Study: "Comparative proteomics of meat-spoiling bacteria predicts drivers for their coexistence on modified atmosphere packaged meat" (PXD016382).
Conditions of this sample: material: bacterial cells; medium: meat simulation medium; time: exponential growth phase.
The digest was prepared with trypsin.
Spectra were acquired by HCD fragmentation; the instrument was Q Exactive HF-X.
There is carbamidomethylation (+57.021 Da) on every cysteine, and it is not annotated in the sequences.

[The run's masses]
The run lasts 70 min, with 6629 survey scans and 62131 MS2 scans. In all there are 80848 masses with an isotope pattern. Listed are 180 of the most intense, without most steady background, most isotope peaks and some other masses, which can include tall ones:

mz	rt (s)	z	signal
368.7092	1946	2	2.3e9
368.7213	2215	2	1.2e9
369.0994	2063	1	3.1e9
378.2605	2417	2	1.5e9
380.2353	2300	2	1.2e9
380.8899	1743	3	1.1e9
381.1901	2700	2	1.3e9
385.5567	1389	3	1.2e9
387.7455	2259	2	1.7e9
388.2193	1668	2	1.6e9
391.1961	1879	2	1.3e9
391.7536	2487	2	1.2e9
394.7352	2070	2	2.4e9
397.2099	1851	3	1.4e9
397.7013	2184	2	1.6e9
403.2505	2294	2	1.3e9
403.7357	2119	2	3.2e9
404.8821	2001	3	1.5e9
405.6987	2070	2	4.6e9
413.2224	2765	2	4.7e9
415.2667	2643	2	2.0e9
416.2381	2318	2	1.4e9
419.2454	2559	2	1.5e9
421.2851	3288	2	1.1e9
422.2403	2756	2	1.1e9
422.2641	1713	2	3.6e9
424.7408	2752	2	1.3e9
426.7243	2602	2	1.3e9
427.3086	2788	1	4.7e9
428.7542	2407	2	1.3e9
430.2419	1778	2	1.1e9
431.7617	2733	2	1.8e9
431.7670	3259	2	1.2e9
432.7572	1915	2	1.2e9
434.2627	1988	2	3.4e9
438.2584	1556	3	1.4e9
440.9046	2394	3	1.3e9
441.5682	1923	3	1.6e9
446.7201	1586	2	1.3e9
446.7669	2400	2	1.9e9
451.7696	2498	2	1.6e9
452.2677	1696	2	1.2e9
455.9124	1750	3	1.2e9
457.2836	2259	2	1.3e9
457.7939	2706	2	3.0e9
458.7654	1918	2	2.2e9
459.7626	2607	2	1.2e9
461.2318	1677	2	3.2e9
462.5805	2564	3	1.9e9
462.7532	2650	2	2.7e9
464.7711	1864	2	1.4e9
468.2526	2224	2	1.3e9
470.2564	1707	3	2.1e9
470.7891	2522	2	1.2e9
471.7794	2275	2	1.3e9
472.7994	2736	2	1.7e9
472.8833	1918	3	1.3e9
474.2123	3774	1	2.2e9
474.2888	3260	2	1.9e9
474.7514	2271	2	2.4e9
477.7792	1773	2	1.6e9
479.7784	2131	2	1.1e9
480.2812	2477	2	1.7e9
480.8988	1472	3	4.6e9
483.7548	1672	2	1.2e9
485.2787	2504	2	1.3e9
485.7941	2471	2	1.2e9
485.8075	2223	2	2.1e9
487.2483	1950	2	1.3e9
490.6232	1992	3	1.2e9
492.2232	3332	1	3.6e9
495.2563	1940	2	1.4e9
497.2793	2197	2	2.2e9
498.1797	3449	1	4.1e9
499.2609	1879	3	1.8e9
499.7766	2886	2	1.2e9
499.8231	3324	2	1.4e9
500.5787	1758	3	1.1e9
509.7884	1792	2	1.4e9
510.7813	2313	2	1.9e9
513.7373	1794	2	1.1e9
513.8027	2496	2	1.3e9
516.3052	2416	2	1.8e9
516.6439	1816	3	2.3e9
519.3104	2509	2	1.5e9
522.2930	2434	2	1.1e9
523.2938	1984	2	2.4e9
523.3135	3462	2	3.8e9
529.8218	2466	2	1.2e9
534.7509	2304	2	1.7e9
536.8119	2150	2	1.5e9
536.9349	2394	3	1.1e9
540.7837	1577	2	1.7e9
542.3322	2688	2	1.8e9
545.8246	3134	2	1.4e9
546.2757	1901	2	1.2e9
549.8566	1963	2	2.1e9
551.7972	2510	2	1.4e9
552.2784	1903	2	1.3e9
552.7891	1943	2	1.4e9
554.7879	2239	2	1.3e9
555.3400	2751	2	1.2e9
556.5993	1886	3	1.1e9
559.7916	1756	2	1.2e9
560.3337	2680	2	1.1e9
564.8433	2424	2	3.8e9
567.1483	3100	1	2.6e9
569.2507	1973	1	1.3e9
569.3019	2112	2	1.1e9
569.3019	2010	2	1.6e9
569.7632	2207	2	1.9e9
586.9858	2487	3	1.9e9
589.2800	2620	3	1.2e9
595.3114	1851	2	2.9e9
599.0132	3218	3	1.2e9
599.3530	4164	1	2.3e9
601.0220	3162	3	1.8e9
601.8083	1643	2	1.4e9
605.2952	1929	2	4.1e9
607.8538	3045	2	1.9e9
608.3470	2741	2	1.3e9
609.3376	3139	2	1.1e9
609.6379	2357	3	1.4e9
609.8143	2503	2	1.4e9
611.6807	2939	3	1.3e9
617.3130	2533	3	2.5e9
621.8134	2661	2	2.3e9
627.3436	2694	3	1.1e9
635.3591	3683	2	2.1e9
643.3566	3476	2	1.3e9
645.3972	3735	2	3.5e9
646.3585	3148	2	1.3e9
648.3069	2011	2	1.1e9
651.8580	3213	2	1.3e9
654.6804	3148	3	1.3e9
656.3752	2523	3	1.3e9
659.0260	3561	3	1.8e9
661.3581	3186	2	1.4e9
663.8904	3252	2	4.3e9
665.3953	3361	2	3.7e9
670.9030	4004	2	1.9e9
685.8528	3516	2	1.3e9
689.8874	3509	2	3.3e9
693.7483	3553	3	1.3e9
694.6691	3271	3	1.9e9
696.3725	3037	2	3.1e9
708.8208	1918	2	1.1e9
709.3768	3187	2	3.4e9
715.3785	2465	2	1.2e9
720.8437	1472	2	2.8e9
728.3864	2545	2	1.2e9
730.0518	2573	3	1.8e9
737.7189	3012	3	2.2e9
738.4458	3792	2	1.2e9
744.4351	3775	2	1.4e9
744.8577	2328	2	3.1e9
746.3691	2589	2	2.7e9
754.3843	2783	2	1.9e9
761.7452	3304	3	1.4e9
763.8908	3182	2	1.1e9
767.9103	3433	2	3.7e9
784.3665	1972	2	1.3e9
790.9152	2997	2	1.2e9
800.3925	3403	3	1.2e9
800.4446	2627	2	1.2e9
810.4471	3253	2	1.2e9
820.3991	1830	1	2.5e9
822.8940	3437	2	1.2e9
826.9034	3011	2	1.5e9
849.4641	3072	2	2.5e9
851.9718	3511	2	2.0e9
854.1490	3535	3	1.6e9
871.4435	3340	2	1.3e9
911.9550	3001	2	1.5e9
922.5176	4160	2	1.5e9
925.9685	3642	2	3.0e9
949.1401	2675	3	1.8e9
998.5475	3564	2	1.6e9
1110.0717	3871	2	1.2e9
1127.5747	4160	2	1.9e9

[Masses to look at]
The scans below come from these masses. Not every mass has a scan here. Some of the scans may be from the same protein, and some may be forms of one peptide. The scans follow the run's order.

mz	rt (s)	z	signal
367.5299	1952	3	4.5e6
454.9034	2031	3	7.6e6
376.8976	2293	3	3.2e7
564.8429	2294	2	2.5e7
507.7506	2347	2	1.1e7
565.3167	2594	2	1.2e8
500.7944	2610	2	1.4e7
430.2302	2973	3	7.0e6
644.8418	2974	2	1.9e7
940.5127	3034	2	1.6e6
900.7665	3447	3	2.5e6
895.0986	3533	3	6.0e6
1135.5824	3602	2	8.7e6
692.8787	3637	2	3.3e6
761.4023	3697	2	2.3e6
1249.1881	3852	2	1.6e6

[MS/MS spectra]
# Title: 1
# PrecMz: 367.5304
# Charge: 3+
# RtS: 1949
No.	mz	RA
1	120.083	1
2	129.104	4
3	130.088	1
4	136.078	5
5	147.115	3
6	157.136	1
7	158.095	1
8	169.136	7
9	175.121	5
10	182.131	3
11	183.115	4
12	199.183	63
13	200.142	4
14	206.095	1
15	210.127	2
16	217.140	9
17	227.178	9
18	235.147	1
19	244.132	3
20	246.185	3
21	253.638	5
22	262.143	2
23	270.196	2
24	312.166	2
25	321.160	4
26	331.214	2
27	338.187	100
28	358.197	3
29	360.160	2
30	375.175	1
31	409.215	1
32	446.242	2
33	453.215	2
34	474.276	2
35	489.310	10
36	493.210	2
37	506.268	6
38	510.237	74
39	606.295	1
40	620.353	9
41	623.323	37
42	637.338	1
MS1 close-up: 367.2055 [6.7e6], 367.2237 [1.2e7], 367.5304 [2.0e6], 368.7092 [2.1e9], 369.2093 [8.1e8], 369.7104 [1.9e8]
Potential peptides: no reliable match

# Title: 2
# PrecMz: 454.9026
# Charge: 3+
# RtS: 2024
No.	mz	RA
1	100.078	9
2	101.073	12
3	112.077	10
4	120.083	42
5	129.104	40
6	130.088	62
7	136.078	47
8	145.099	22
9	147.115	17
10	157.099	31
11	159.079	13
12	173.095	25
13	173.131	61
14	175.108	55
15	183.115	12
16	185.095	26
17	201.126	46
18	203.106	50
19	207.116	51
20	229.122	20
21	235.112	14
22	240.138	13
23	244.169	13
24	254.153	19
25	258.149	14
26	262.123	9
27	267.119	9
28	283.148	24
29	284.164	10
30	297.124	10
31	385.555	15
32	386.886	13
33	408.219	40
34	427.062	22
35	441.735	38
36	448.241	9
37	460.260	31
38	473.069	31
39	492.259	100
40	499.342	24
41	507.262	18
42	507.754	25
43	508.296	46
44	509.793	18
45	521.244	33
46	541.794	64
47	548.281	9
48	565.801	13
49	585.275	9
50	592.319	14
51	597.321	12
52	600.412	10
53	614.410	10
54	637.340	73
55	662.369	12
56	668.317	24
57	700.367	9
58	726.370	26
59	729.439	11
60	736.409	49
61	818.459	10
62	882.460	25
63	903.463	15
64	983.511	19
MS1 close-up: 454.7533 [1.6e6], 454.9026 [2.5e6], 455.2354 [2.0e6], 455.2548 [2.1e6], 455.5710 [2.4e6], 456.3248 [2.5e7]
Potential peptides: no reliable match

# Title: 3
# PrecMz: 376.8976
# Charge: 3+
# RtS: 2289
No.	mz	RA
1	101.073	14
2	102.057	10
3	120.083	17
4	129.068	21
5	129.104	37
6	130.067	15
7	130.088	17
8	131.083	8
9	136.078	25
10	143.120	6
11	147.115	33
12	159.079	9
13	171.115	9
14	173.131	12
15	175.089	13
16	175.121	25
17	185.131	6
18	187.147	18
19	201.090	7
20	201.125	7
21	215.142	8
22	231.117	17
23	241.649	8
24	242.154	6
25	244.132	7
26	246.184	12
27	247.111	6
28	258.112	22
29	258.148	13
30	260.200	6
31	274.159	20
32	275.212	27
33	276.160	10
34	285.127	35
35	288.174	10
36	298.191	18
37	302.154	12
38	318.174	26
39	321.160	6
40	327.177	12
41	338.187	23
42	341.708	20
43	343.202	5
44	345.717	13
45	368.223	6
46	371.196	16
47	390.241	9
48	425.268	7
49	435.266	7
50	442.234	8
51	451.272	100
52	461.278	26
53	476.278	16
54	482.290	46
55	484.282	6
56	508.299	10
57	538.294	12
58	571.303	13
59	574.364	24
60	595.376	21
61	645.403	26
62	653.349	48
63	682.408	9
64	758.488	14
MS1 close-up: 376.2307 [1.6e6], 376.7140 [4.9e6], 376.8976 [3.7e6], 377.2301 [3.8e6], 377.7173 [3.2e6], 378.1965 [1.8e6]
Potential peptides:
1) LGAELALADKK | 99%
Annotated peaks:
102.057,E immonium
129.104,y1-H2O
130.088,y1-NH3
143.120,a2
147.115,y1
171.115,b2
242.154,b3
258.112,int. GAE
275.212,y2
343.202,a4
371.196,b4
390.241,y3
435.266,y8-H2O 2+
461.278,y4
484.282,b5
508.299,y10 2+
574.364,y5
645.403,y6
758.488,y7

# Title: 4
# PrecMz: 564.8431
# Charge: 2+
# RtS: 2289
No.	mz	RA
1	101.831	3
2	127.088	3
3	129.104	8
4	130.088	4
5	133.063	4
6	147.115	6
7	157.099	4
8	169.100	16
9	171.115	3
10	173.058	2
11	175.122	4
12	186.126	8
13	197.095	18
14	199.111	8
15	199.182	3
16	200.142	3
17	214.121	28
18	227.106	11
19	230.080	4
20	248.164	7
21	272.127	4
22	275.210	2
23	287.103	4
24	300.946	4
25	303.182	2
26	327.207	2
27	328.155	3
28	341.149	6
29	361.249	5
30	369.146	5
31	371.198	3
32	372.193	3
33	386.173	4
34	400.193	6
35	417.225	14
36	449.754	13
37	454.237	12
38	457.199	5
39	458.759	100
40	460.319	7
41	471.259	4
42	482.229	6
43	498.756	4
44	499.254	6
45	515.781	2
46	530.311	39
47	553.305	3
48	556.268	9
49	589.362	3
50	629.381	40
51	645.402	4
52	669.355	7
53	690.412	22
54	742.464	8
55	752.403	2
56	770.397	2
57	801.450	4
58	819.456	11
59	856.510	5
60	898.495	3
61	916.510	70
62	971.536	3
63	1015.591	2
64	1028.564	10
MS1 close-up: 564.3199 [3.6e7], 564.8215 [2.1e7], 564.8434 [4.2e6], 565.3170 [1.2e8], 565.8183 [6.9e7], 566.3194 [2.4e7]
The same neutral mass as scan 3, at another charge and at about the same time. Recurring here: scan 3's b2, b4, y1, y2 and y6.
Potential peptides:
1) LGAELALADKK | 90%
Annotated peaks:
129.104,y1-H2O
130.088,y1-NH3
147.115,y1
171.115,b2
275.210,y2
371.198,b4
645.402,y6
1015.591,y10
Another precursor seems to contribute: VNPETEVLTK (2+), giving b2 214.121, y2 248.164, y3 361.249, y4 460.319, y5 589.362, y6 690.412, y7 819.456, y8 916.510

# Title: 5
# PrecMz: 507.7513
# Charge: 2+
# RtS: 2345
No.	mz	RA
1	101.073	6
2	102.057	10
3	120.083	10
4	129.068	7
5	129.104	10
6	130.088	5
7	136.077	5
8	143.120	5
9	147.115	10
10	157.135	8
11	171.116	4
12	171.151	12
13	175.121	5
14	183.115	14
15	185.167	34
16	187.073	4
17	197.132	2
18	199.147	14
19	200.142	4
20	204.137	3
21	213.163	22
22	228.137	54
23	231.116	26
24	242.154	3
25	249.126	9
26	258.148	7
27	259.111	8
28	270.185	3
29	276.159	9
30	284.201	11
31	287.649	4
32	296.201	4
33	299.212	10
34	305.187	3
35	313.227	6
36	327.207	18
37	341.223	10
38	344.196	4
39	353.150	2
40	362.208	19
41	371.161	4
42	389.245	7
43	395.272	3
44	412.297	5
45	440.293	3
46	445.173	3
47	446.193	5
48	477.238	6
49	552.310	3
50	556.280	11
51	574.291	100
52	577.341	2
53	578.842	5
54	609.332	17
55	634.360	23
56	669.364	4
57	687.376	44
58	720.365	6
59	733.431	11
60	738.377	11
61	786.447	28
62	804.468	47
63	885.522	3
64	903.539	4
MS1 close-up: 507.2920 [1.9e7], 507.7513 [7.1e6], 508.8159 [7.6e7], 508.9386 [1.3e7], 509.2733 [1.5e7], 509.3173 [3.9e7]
Potential peptides:
1) EFEGYIEK | 99%
Annotated peaks:
102.057,a1
120.083,F immonium
129.104,y1-H2O
130.088,y1-NH3
136.077,Y immonium
147.115,y1
249.126,a2
258.148,y2-H2O
259.111,b2-H2O
276.159,y2
389.245,y3
445.173,b4-H2O
552.310,y4
609.332,y5
720.365,y6-H2O
738.377,y6

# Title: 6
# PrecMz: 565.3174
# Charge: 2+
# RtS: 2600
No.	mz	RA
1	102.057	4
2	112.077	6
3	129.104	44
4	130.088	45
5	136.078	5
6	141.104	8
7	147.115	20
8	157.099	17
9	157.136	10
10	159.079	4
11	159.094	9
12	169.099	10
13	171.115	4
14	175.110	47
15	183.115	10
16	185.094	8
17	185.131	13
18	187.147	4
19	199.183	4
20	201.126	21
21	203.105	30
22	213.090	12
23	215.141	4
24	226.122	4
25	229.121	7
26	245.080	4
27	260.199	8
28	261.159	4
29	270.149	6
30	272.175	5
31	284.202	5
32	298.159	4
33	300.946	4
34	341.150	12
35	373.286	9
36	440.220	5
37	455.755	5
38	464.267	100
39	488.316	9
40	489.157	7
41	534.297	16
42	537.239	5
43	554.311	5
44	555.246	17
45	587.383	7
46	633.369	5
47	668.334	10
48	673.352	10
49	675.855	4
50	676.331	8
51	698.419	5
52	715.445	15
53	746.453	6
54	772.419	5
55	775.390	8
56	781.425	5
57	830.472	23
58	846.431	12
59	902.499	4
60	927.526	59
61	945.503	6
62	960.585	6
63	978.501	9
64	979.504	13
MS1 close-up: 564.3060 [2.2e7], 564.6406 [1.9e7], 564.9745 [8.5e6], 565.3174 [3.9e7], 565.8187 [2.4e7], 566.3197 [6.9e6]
Potential peptides:
1) TTPDQVDILK | 99%
Annotated peaks:
129.104,y1-H2O
130.088,y1-NH3
147.115,y1
175.110,a2
185.094,b2-H2O
201.126,int. DI-CO
203.105,b2
213.090,int. PD
229.121,int. DI
260.199,y2
341.150,int. PDQ
373.286,y3
440.220,int. PDQV
455.755,y8-NH3 2+
464.267,y8 2+
488.316,y4
555.246,int. PDQVD
587.383,y5
668.334,int. PDQVDI
698.419,y6-NH3
715.445,y6
830.472,y7
927.526,y8
Another precursor seems to contribute: ALVAVEGDIDK (2+), giving b2 185.131, b3 284.202, y7 775.390, y8 846.431, y9 945.503

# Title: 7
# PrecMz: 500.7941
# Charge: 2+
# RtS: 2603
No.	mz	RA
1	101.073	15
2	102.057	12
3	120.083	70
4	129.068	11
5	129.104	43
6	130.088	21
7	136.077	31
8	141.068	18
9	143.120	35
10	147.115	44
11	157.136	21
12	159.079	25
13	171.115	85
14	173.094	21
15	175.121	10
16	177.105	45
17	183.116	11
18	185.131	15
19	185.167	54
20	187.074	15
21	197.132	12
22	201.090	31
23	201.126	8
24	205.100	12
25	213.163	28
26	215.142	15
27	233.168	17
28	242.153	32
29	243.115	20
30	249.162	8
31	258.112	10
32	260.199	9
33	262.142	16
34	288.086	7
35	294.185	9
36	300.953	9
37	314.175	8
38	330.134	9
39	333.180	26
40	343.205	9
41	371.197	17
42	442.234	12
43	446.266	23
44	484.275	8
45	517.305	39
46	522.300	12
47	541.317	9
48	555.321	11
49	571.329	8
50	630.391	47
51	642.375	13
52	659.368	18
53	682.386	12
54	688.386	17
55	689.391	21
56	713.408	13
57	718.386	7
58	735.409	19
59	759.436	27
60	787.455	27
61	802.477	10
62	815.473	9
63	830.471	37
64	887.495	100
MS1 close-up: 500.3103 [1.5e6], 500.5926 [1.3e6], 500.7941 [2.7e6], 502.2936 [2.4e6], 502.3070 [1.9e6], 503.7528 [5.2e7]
Relative to scan 3, the neutral mass is about 128.10 Da lighter. The peaks in common include scan 3's b2, b3, b4 and y1. Moved by the same mass: scan 3's y3 to 262.142 (y2 here), y4 to 333.180 (y3 here), y5 to 446.266 (y4 here), y6 to 517.305 (y5 here), y7 to 630.391 (y6 here).
Potential peptides:
1) LGAELALADK | 99%
Annotated peaks:
101.073,int. GA-CO
102.057,E immonium
129.068,int. GA
129.104,y1-H2O
130.088,y1-NH3
143.120,a2
147.115,y1
157.136,int. LA-CO
159.079,int. AD-CO
171.115,b2
173.094,int. AE-CO
185.131,int. LA
187.074,int. AD
201.090,int. AE
242.153,b3
258.112,int. GAE
262.142,y2
314.175,int. AEL
333.180,y3
343.205,a4
371.197,b4
446.266,y4
517.305,y5
555.321,b6
630.391,y6
759.436,y7
830.471,y8
887.495,y9

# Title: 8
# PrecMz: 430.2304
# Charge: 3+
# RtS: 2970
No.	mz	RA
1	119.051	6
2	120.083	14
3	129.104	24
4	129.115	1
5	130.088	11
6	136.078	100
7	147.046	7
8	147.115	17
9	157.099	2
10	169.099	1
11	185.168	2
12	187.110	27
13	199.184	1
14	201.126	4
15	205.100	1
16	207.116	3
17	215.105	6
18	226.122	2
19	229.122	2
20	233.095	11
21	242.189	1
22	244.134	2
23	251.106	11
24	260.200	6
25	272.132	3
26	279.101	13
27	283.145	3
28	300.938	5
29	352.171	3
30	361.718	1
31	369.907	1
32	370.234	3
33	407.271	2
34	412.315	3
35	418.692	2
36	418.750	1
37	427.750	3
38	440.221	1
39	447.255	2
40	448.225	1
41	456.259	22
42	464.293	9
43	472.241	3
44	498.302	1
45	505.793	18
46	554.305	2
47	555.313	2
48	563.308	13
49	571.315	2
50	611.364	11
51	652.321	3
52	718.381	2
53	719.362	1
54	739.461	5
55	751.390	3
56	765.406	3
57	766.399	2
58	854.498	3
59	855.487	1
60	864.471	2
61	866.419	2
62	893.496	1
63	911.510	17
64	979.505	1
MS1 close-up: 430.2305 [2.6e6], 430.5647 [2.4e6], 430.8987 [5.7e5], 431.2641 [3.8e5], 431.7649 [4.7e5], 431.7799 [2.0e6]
Potential peptides:
1) YDVGDKFGFLK | 99%
Annotated peaks:
120.083,F immonium
129.104,y1-H2O
130.088,y1-NH3
136.078,Y immonium
147.115,y1
157.099,int. VG
187.110,int. DV-CO
205.100,int. FG
215.105,int. DV
242.189,y2-H2O
244.134,int. DK
251.106,a2
260.200,y2
279.101,b2
352.171,int. FGF
361.718,y6-NH3 2+
370.234,y6 2+
407.271,y3
427.750,y7 2+
447.255,y8-H2O 2+
448.225,int. GDKF
456.259,y8 2+
464.293,y4
505.793,y9 2+
554.305,y10-H2O 2+
563.308,y10 2+
611.364,y5
739.461,y6
893.496,y8-H2O
911.510,y8

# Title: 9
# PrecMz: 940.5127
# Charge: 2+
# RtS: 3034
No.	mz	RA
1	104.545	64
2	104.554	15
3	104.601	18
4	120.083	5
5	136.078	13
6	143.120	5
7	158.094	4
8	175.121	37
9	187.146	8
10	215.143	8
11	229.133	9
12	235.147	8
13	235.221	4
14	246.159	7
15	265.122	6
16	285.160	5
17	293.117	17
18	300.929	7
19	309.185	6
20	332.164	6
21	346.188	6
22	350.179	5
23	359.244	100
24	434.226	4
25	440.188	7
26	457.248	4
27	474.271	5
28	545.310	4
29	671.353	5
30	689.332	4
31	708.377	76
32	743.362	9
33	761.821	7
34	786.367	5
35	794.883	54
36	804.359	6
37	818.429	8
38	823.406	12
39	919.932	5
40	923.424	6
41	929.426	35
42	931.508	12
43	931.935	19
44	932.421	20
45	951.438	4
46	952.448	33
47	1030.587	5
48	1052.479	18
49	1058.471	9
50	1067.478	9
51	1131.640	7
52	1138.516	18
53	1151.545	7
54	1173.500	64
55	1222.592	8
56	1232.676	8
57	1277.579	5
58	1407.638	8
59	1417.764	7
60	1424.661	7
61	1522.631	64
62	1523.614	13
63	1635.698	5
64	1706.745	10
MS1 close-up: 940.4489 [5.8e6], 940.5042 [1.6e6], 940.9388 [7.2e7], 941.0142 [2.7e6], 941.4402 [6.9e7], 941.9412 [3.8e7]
Potential peptides:
1) VYSLGQTTVIFSGAATHK | 90%
Annotated peaks:
120.083,F immonium
136.078,Y immonium
235.147,a2
332.164,b3-H2O
350.179,b3
457.248,y9-H2O 2+
671.353,y7
818.429,y8
931.508,y9
1030.587,y10
1131.640,y11
1232.676,y12
1417.764,y14
Another precursor seems to contribute: TLEEGQAVTFDVEDGNR (2+), giving y1 175.121, b2 215.143, y3 346.188, y6 689.332, y7 804.359, y9 1052.479, y10 1151.545, y11 1222.592

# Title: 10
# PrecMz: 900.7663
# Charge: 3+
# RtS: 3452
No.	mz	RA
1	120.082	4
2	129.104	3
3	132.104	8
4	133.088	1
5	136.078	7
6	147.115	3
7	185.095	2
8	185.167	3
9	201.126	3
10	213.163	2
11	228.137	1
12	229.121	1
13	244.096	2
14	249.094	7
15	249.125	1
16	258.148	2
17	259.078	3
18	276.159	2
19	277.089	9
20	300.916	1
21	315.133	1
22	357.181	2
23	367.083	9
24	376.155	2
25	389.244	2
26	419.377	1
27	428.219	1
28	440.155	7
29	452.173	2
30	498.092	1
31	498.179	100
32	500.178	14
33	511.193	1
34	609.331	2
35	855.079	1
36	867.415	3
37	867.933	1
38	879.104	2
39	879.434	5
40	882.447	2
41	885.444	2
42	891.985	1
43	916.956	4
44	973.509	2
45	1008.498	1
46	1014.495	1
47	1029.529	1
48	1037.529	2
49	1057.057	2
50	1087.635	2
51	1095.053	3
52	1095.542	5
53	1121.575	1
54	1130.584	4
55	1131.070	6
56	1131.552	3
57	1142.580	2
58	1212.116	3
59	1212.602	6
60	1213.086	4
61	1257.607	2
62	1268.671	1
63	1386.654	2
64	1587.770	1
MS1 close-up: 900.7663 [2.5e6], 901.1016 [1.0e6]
Potential peptides:
1) M(ox)EYADQIVFTVEDKEFEGYIEK with an M+1 precursor | 98%
Annotated peaks:
120.082,F immonium
129.104,y1-H2O
136.078,Y immonium
147.115,y1
249.094,a2
258.148,y2-H2O
259.078,b2-H2O
276.159,y2
277.089,b2
315.133,int. ADQ
357.181,int. DQI
376.155,b3-CH4SO
389.244,y3
428.219,int. ADQI
440.155,b3
511.193,b4
609.331,y5
867.415,y14 2+
885.444,y7
916.956,y15 2+
973.509,y16 2+
1014.495,y8
1037.529,y17 2+
1095.053,y18 2+
1121.575,y19-H2O 2+
1130.584,y19 2+
1142.580,y9
1212.116,y20 2+
1257.607,y10
1386.654,y11

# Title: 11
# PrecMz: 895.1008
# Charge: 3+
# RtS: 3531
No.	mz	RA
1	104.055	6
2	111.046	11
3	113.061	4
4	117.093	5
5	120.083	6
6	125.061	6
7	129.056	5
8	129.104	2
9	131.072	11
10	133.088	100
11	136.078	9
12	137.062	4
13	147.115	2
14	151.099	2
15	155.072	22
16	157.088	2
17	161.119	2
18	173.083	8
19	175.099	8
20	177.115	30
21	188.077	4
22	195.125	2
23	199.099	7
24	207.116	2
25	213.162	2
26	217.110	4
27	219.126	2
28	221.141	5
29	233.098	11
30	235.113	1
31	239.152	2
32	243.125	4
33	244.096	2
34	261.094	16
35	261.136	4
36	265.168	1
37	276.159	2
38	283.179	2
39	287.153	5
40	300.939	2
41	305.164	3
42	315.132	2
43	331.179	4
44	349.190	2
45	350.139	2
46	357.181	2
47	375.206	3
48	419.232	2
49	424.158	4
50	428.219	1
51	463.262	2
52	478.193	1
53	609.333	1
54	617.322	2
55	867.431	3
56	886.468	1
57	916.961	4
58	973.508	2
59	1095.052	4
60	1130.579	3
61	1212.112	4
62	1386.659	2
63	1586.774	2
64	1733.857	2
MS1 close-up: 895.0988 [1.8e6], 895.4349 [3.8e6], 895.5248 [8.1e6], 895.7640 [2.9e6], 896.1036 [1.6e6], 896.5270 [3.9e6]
Compared with scan 5, the neutral mass is about 1668.79 Da heavier. The peaks in common include scan 5's y1, y2 and y5.
Potential peptides:
1) MEYADQIVFTVEDKEFEGYIEK | 99%
Annotated peaks:
104.055,M immonium
120.083,F immonium
129.104,y1-H2O
136.078,Y immonium
147.115,y1
195.125,y3 2+
233.098,a2
261.094,b2
276.159,y2
315.132,int. ADQ
350.139,int. YAD
357.181,int. DQI
424.158,b3
428.219,int. ADQI
609.333,y5
867.431,y14 2+
916.961,y15 2+
973.508,y16 2+
1095.052,y18 2+
1130.579,y19 2+
1212.112,y20 2+
1386.659,y11
1586.774,y13
1733.857,y14

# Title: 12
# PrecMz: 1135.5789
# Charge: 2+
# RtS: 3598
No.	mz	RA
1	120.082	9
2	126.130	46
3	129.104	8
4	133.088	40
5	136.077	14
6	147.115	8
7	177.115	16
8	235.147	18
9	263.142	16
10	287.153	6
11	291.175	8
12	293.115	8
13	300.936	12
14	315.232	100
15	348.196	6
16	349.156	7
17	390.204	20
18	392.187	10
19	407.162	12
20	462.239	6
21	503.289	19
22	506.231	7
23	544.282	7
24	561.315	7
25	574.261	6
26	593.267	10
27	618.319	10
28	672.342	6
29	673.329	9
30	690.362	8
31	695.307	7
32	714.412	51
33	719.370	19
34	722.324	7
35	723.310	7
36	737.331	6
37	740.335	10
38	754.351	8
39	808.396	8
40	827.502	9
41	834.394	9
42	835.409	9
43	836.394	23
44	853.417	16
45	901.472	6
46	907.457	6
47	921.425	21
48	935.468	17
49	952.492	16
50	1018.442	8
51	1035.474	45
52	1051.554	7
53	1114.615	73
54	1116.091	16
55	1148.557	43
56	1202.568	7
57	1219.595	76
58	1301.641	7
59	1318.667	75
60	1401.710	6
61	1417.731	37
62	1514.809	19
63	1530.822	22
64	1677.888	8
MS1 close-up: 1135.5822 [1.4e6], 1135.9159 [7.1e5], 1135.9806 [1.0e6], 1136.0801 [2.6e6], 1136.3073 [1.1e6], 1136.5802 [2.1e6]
Potential peptides:
1) VYENSFLVVALNSDTDLNEK | 99%
Annotated peaks:
120.082,F immonium
129.104,y1-H2O
136.077,Y immonium
147.115,y1
235.147,a2
263.142,b2
293.115,int. YE
348.196,int. SFL
349.156,int. NSF
390.204,y3
392.187,b3
407.162,int. YEN
462.239,int. NSFL
503.289,y4
506.231,b4
593.267,b5
618.319,y5
719.370,y6
722.324,b6-H2O
723.310,b6-NH3
740.335,b6
834.394,y7
835.409,b7-H2O
836.394,b7-NH3
853.417,b7
921.425,y8
935.468,b8-NH3
952.492,b8
1018.442,y9-NH3
1035.474,y9
1051.554,b9
1148.557,y10
1202.568,y11-NH3
1219.595,y11
1301.641,y12-NH3
1318.667,y12
1417.731,y13
1530.822,y14
1677.888,y15

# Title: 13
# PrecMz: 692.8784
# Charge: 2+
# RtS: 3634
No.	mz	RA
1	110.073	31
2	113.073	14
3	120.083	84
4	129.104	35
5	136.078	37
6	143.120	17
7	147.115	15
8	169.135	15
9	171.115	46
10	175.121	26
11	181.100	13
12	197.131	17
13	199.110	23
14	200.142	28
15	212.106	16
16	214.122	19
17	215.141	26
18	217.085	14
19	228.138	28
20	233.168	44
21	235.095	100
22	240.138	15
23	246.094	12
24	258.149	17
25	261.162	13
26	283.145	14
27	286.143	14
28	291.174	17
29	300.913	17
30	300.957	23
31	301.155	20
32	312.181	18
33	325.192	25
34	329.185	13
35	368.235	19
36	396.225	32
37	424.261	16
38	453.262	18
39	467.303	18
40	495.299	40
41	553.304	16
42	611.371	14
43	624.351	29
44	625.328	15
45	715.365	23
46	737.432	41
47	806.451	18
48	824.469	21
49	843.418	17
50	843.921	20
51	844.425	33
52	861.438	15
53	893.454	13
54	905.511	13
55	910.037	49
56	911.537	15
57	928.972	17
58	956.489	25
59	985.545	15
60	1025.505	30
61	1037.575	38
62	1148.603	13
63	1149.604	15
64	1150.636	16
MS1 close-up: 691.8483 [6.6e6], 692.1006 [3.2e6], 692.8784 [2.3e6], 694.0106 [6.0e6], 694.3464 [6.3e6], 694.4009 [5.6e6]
Potential peptides:
1) APNLVEISVNLTD | 99%
Annotated peaks:
217.085,y2-H2O
235.095,y2
283.145,b3
301.155,int. SVN
325.192,int. PNL
329.185,int. NLT
368.235,a4
396.225,b4
424.261,int. PNLV
467.303,a5
495.299,b5
553.304,int. PNLVE
624.351,b6
737.432,b7
806.451,b8-H2O
824.469,b8
905.511,b9-H2O
1037.575,b10
1150.636,b11

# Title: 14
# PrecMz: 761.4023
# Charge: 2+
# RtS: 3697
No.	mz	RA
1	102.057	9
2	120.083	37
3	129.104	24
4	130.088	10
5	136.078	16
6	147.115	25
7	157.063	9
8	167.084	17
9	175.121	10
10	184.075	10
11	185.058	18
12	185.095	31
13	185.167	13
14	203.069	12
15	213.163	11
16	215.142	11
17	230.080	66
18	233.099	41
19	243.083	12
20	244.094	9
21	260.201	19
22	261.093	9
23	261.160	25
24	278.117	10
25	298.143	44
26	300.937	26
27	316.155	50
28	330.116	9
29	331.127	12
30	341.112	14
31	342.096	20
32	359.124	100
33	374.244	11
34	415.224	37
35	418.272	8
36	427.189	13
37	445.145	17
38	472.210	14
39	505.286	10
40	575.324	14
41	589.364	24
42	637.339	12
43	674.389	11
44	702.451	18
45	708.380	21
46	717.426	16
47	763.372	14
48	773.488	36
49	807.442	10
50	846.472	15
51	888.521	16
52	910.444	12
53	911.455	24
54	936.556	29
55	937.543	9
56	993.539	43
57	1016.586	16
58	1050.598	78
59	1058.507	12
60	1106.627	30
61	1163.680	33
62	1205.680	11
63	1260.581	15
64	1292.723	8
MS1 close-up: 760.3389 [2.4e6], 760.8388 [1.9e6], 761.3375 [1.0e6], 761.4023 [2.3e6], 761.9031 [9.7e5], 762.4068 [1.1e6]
Potential peptides:
1) NN(deam)EINYAITEVLK | 60%
2) N(deam)NEINYAITEVLK | 40%
Annotated peaks under the best match:
102.057,E immonium
129.104,y1-H2O
130.088,y1-NH3
136.078,Y immonium
147.115,y1
230.080,b2
260.201,y2
331.127,a3
341.112,b3-H2O
342.096,b3-NH3
359.124,b3
415.224,int. AITE
472.210,b4
589.364,y5
702.451,y6
773.488,y7
936.556,y8
1050.598,y9
1163.680,y10
1292.723,y11

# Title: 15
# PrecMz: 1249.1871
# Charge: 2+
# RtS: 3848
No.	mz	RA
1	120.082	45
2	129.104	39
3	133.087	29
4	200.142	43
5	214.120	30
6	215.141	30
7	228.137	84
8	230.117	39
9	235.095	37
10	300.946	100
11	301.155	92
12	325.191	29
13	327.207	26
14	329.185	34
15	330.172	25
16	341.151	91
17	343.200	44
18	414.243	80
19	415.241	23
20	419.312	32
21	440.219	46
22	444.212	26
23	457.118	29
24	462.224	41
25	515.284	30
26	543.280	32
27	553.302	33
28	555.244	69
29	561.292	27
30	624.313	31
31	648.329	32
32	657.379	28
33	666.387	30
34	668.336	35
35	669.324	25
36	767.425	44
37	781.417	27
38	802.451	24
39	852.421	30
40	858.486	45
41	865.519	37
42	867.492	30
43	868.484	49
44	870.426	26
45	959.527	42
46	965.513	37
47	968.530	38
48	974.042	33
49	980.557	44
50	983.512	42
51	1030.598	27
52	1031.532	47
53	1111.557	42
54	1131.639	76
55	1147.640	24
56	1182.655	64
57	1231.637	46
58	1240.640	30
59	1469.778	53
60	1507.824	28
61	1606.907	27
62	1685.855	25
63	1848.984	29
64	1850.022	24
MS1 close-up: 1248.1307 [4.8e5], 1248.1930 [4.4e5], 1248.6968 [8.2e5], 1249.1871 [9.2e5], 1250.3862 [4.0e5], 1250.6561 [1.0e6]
Potential peptides:
1) TTPDQVDILKAPN(deam)LVEISVNLTD with an M+1 precursor | 90%
Annotated peaks:
235.095,y2
301.155,int. SVN
327.207,int. VNL
329.185,int. NLT
330.172,y3-H2O
341.151,int. PDQ
440.219,int. PDQV
444.212,y4-H2O
462.224,y4
543.280,y5-H2O
555.244,int. PDQVD
561.292,y5
624.313,b6-H2O
648.329,y6
668.336,int. PDQVDI
852.421,b8-H2O
868.484,b16 2+
870.426,b8
959.527,b18-H2O 2+
965.513,b9-H2O
968.530,b18 2+
983.512,b9
1131.639,b21 2+
1147.640,y21 2+
1182.655,b11
1507.824,b14
1606.907,b15
1848.984,b17

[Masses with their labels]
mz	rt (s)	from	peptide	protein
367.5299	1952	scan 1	not assigned	-
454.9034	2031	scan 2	not assigned	-
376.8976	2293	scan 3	LGAELALADKK	galU
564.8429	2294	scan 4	LGAELALADKK	galU
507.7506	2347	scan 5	EFEGYIEK	DUF2187 domain-containing protein (A0AAW9K078)
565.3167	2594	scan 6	TTPDQVDILK	DUF1827 family protein (A0AAW9K475)
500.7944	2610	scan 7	LGAELALADK	galU
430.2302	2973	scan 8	YDVGDKFGFLK	galU
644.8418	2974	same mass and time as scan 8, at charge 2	YDVGDKFGFLK	galU
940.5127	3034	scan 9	VYSLGQTTVIFSGAATHK	DUF1827 family protein (A0AAW9K475)
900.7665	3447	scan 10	M(ox)EYADQIVFTVEDKEFEGYIEK with an M+1 precursor	DUF2187 domain-containing protein (A0AAW9K078)
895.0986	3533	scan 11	MEYADQIVFTVEDKEFEGYIEK	DUF2187 domain-containing protein (A0AAW9K078)
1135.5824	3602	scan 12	VYENSFLVVALNSDTDLNEK	DUF2187 domain-containing protein (A0AAW9K078)
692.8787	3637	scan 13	APNLVEISVNLTD	DUF1827 family protein (A0AAW9K475)
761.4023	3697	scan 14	NN(deam)EINYAITEVLK (site uncertain)	DUF1827 family protein (A0AAW9K475)
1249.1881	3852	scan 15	TTPDQVDILKAPN(deam)LVEISVNLTD with an M+1 precursor	DUF1827 family protein (A0AAW9K475)

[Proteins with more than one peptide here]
- Scans 3, 4, 7 and 8: 3 peptides of UTP--glucose-1-phosphate uridylyltransferase (galU, A0AAW9JYN3). These scans cover residues 253-263 and 286-296 of its 307 residues.
- Scans 5, 10, 11 and 12: 3 peptides of DUF2187 domain-containing protein (RAK27_00765, A0AAW9K078). These scans cover residues 1-42 of its 61 residues.
- Scans 6, 9, 13, 14 and 15: 5 peptides of DUF1827 family protein (RAK27_07470, A0AAW9K475). These scans cover residues 28-45 and 58-93 of its 93 residues.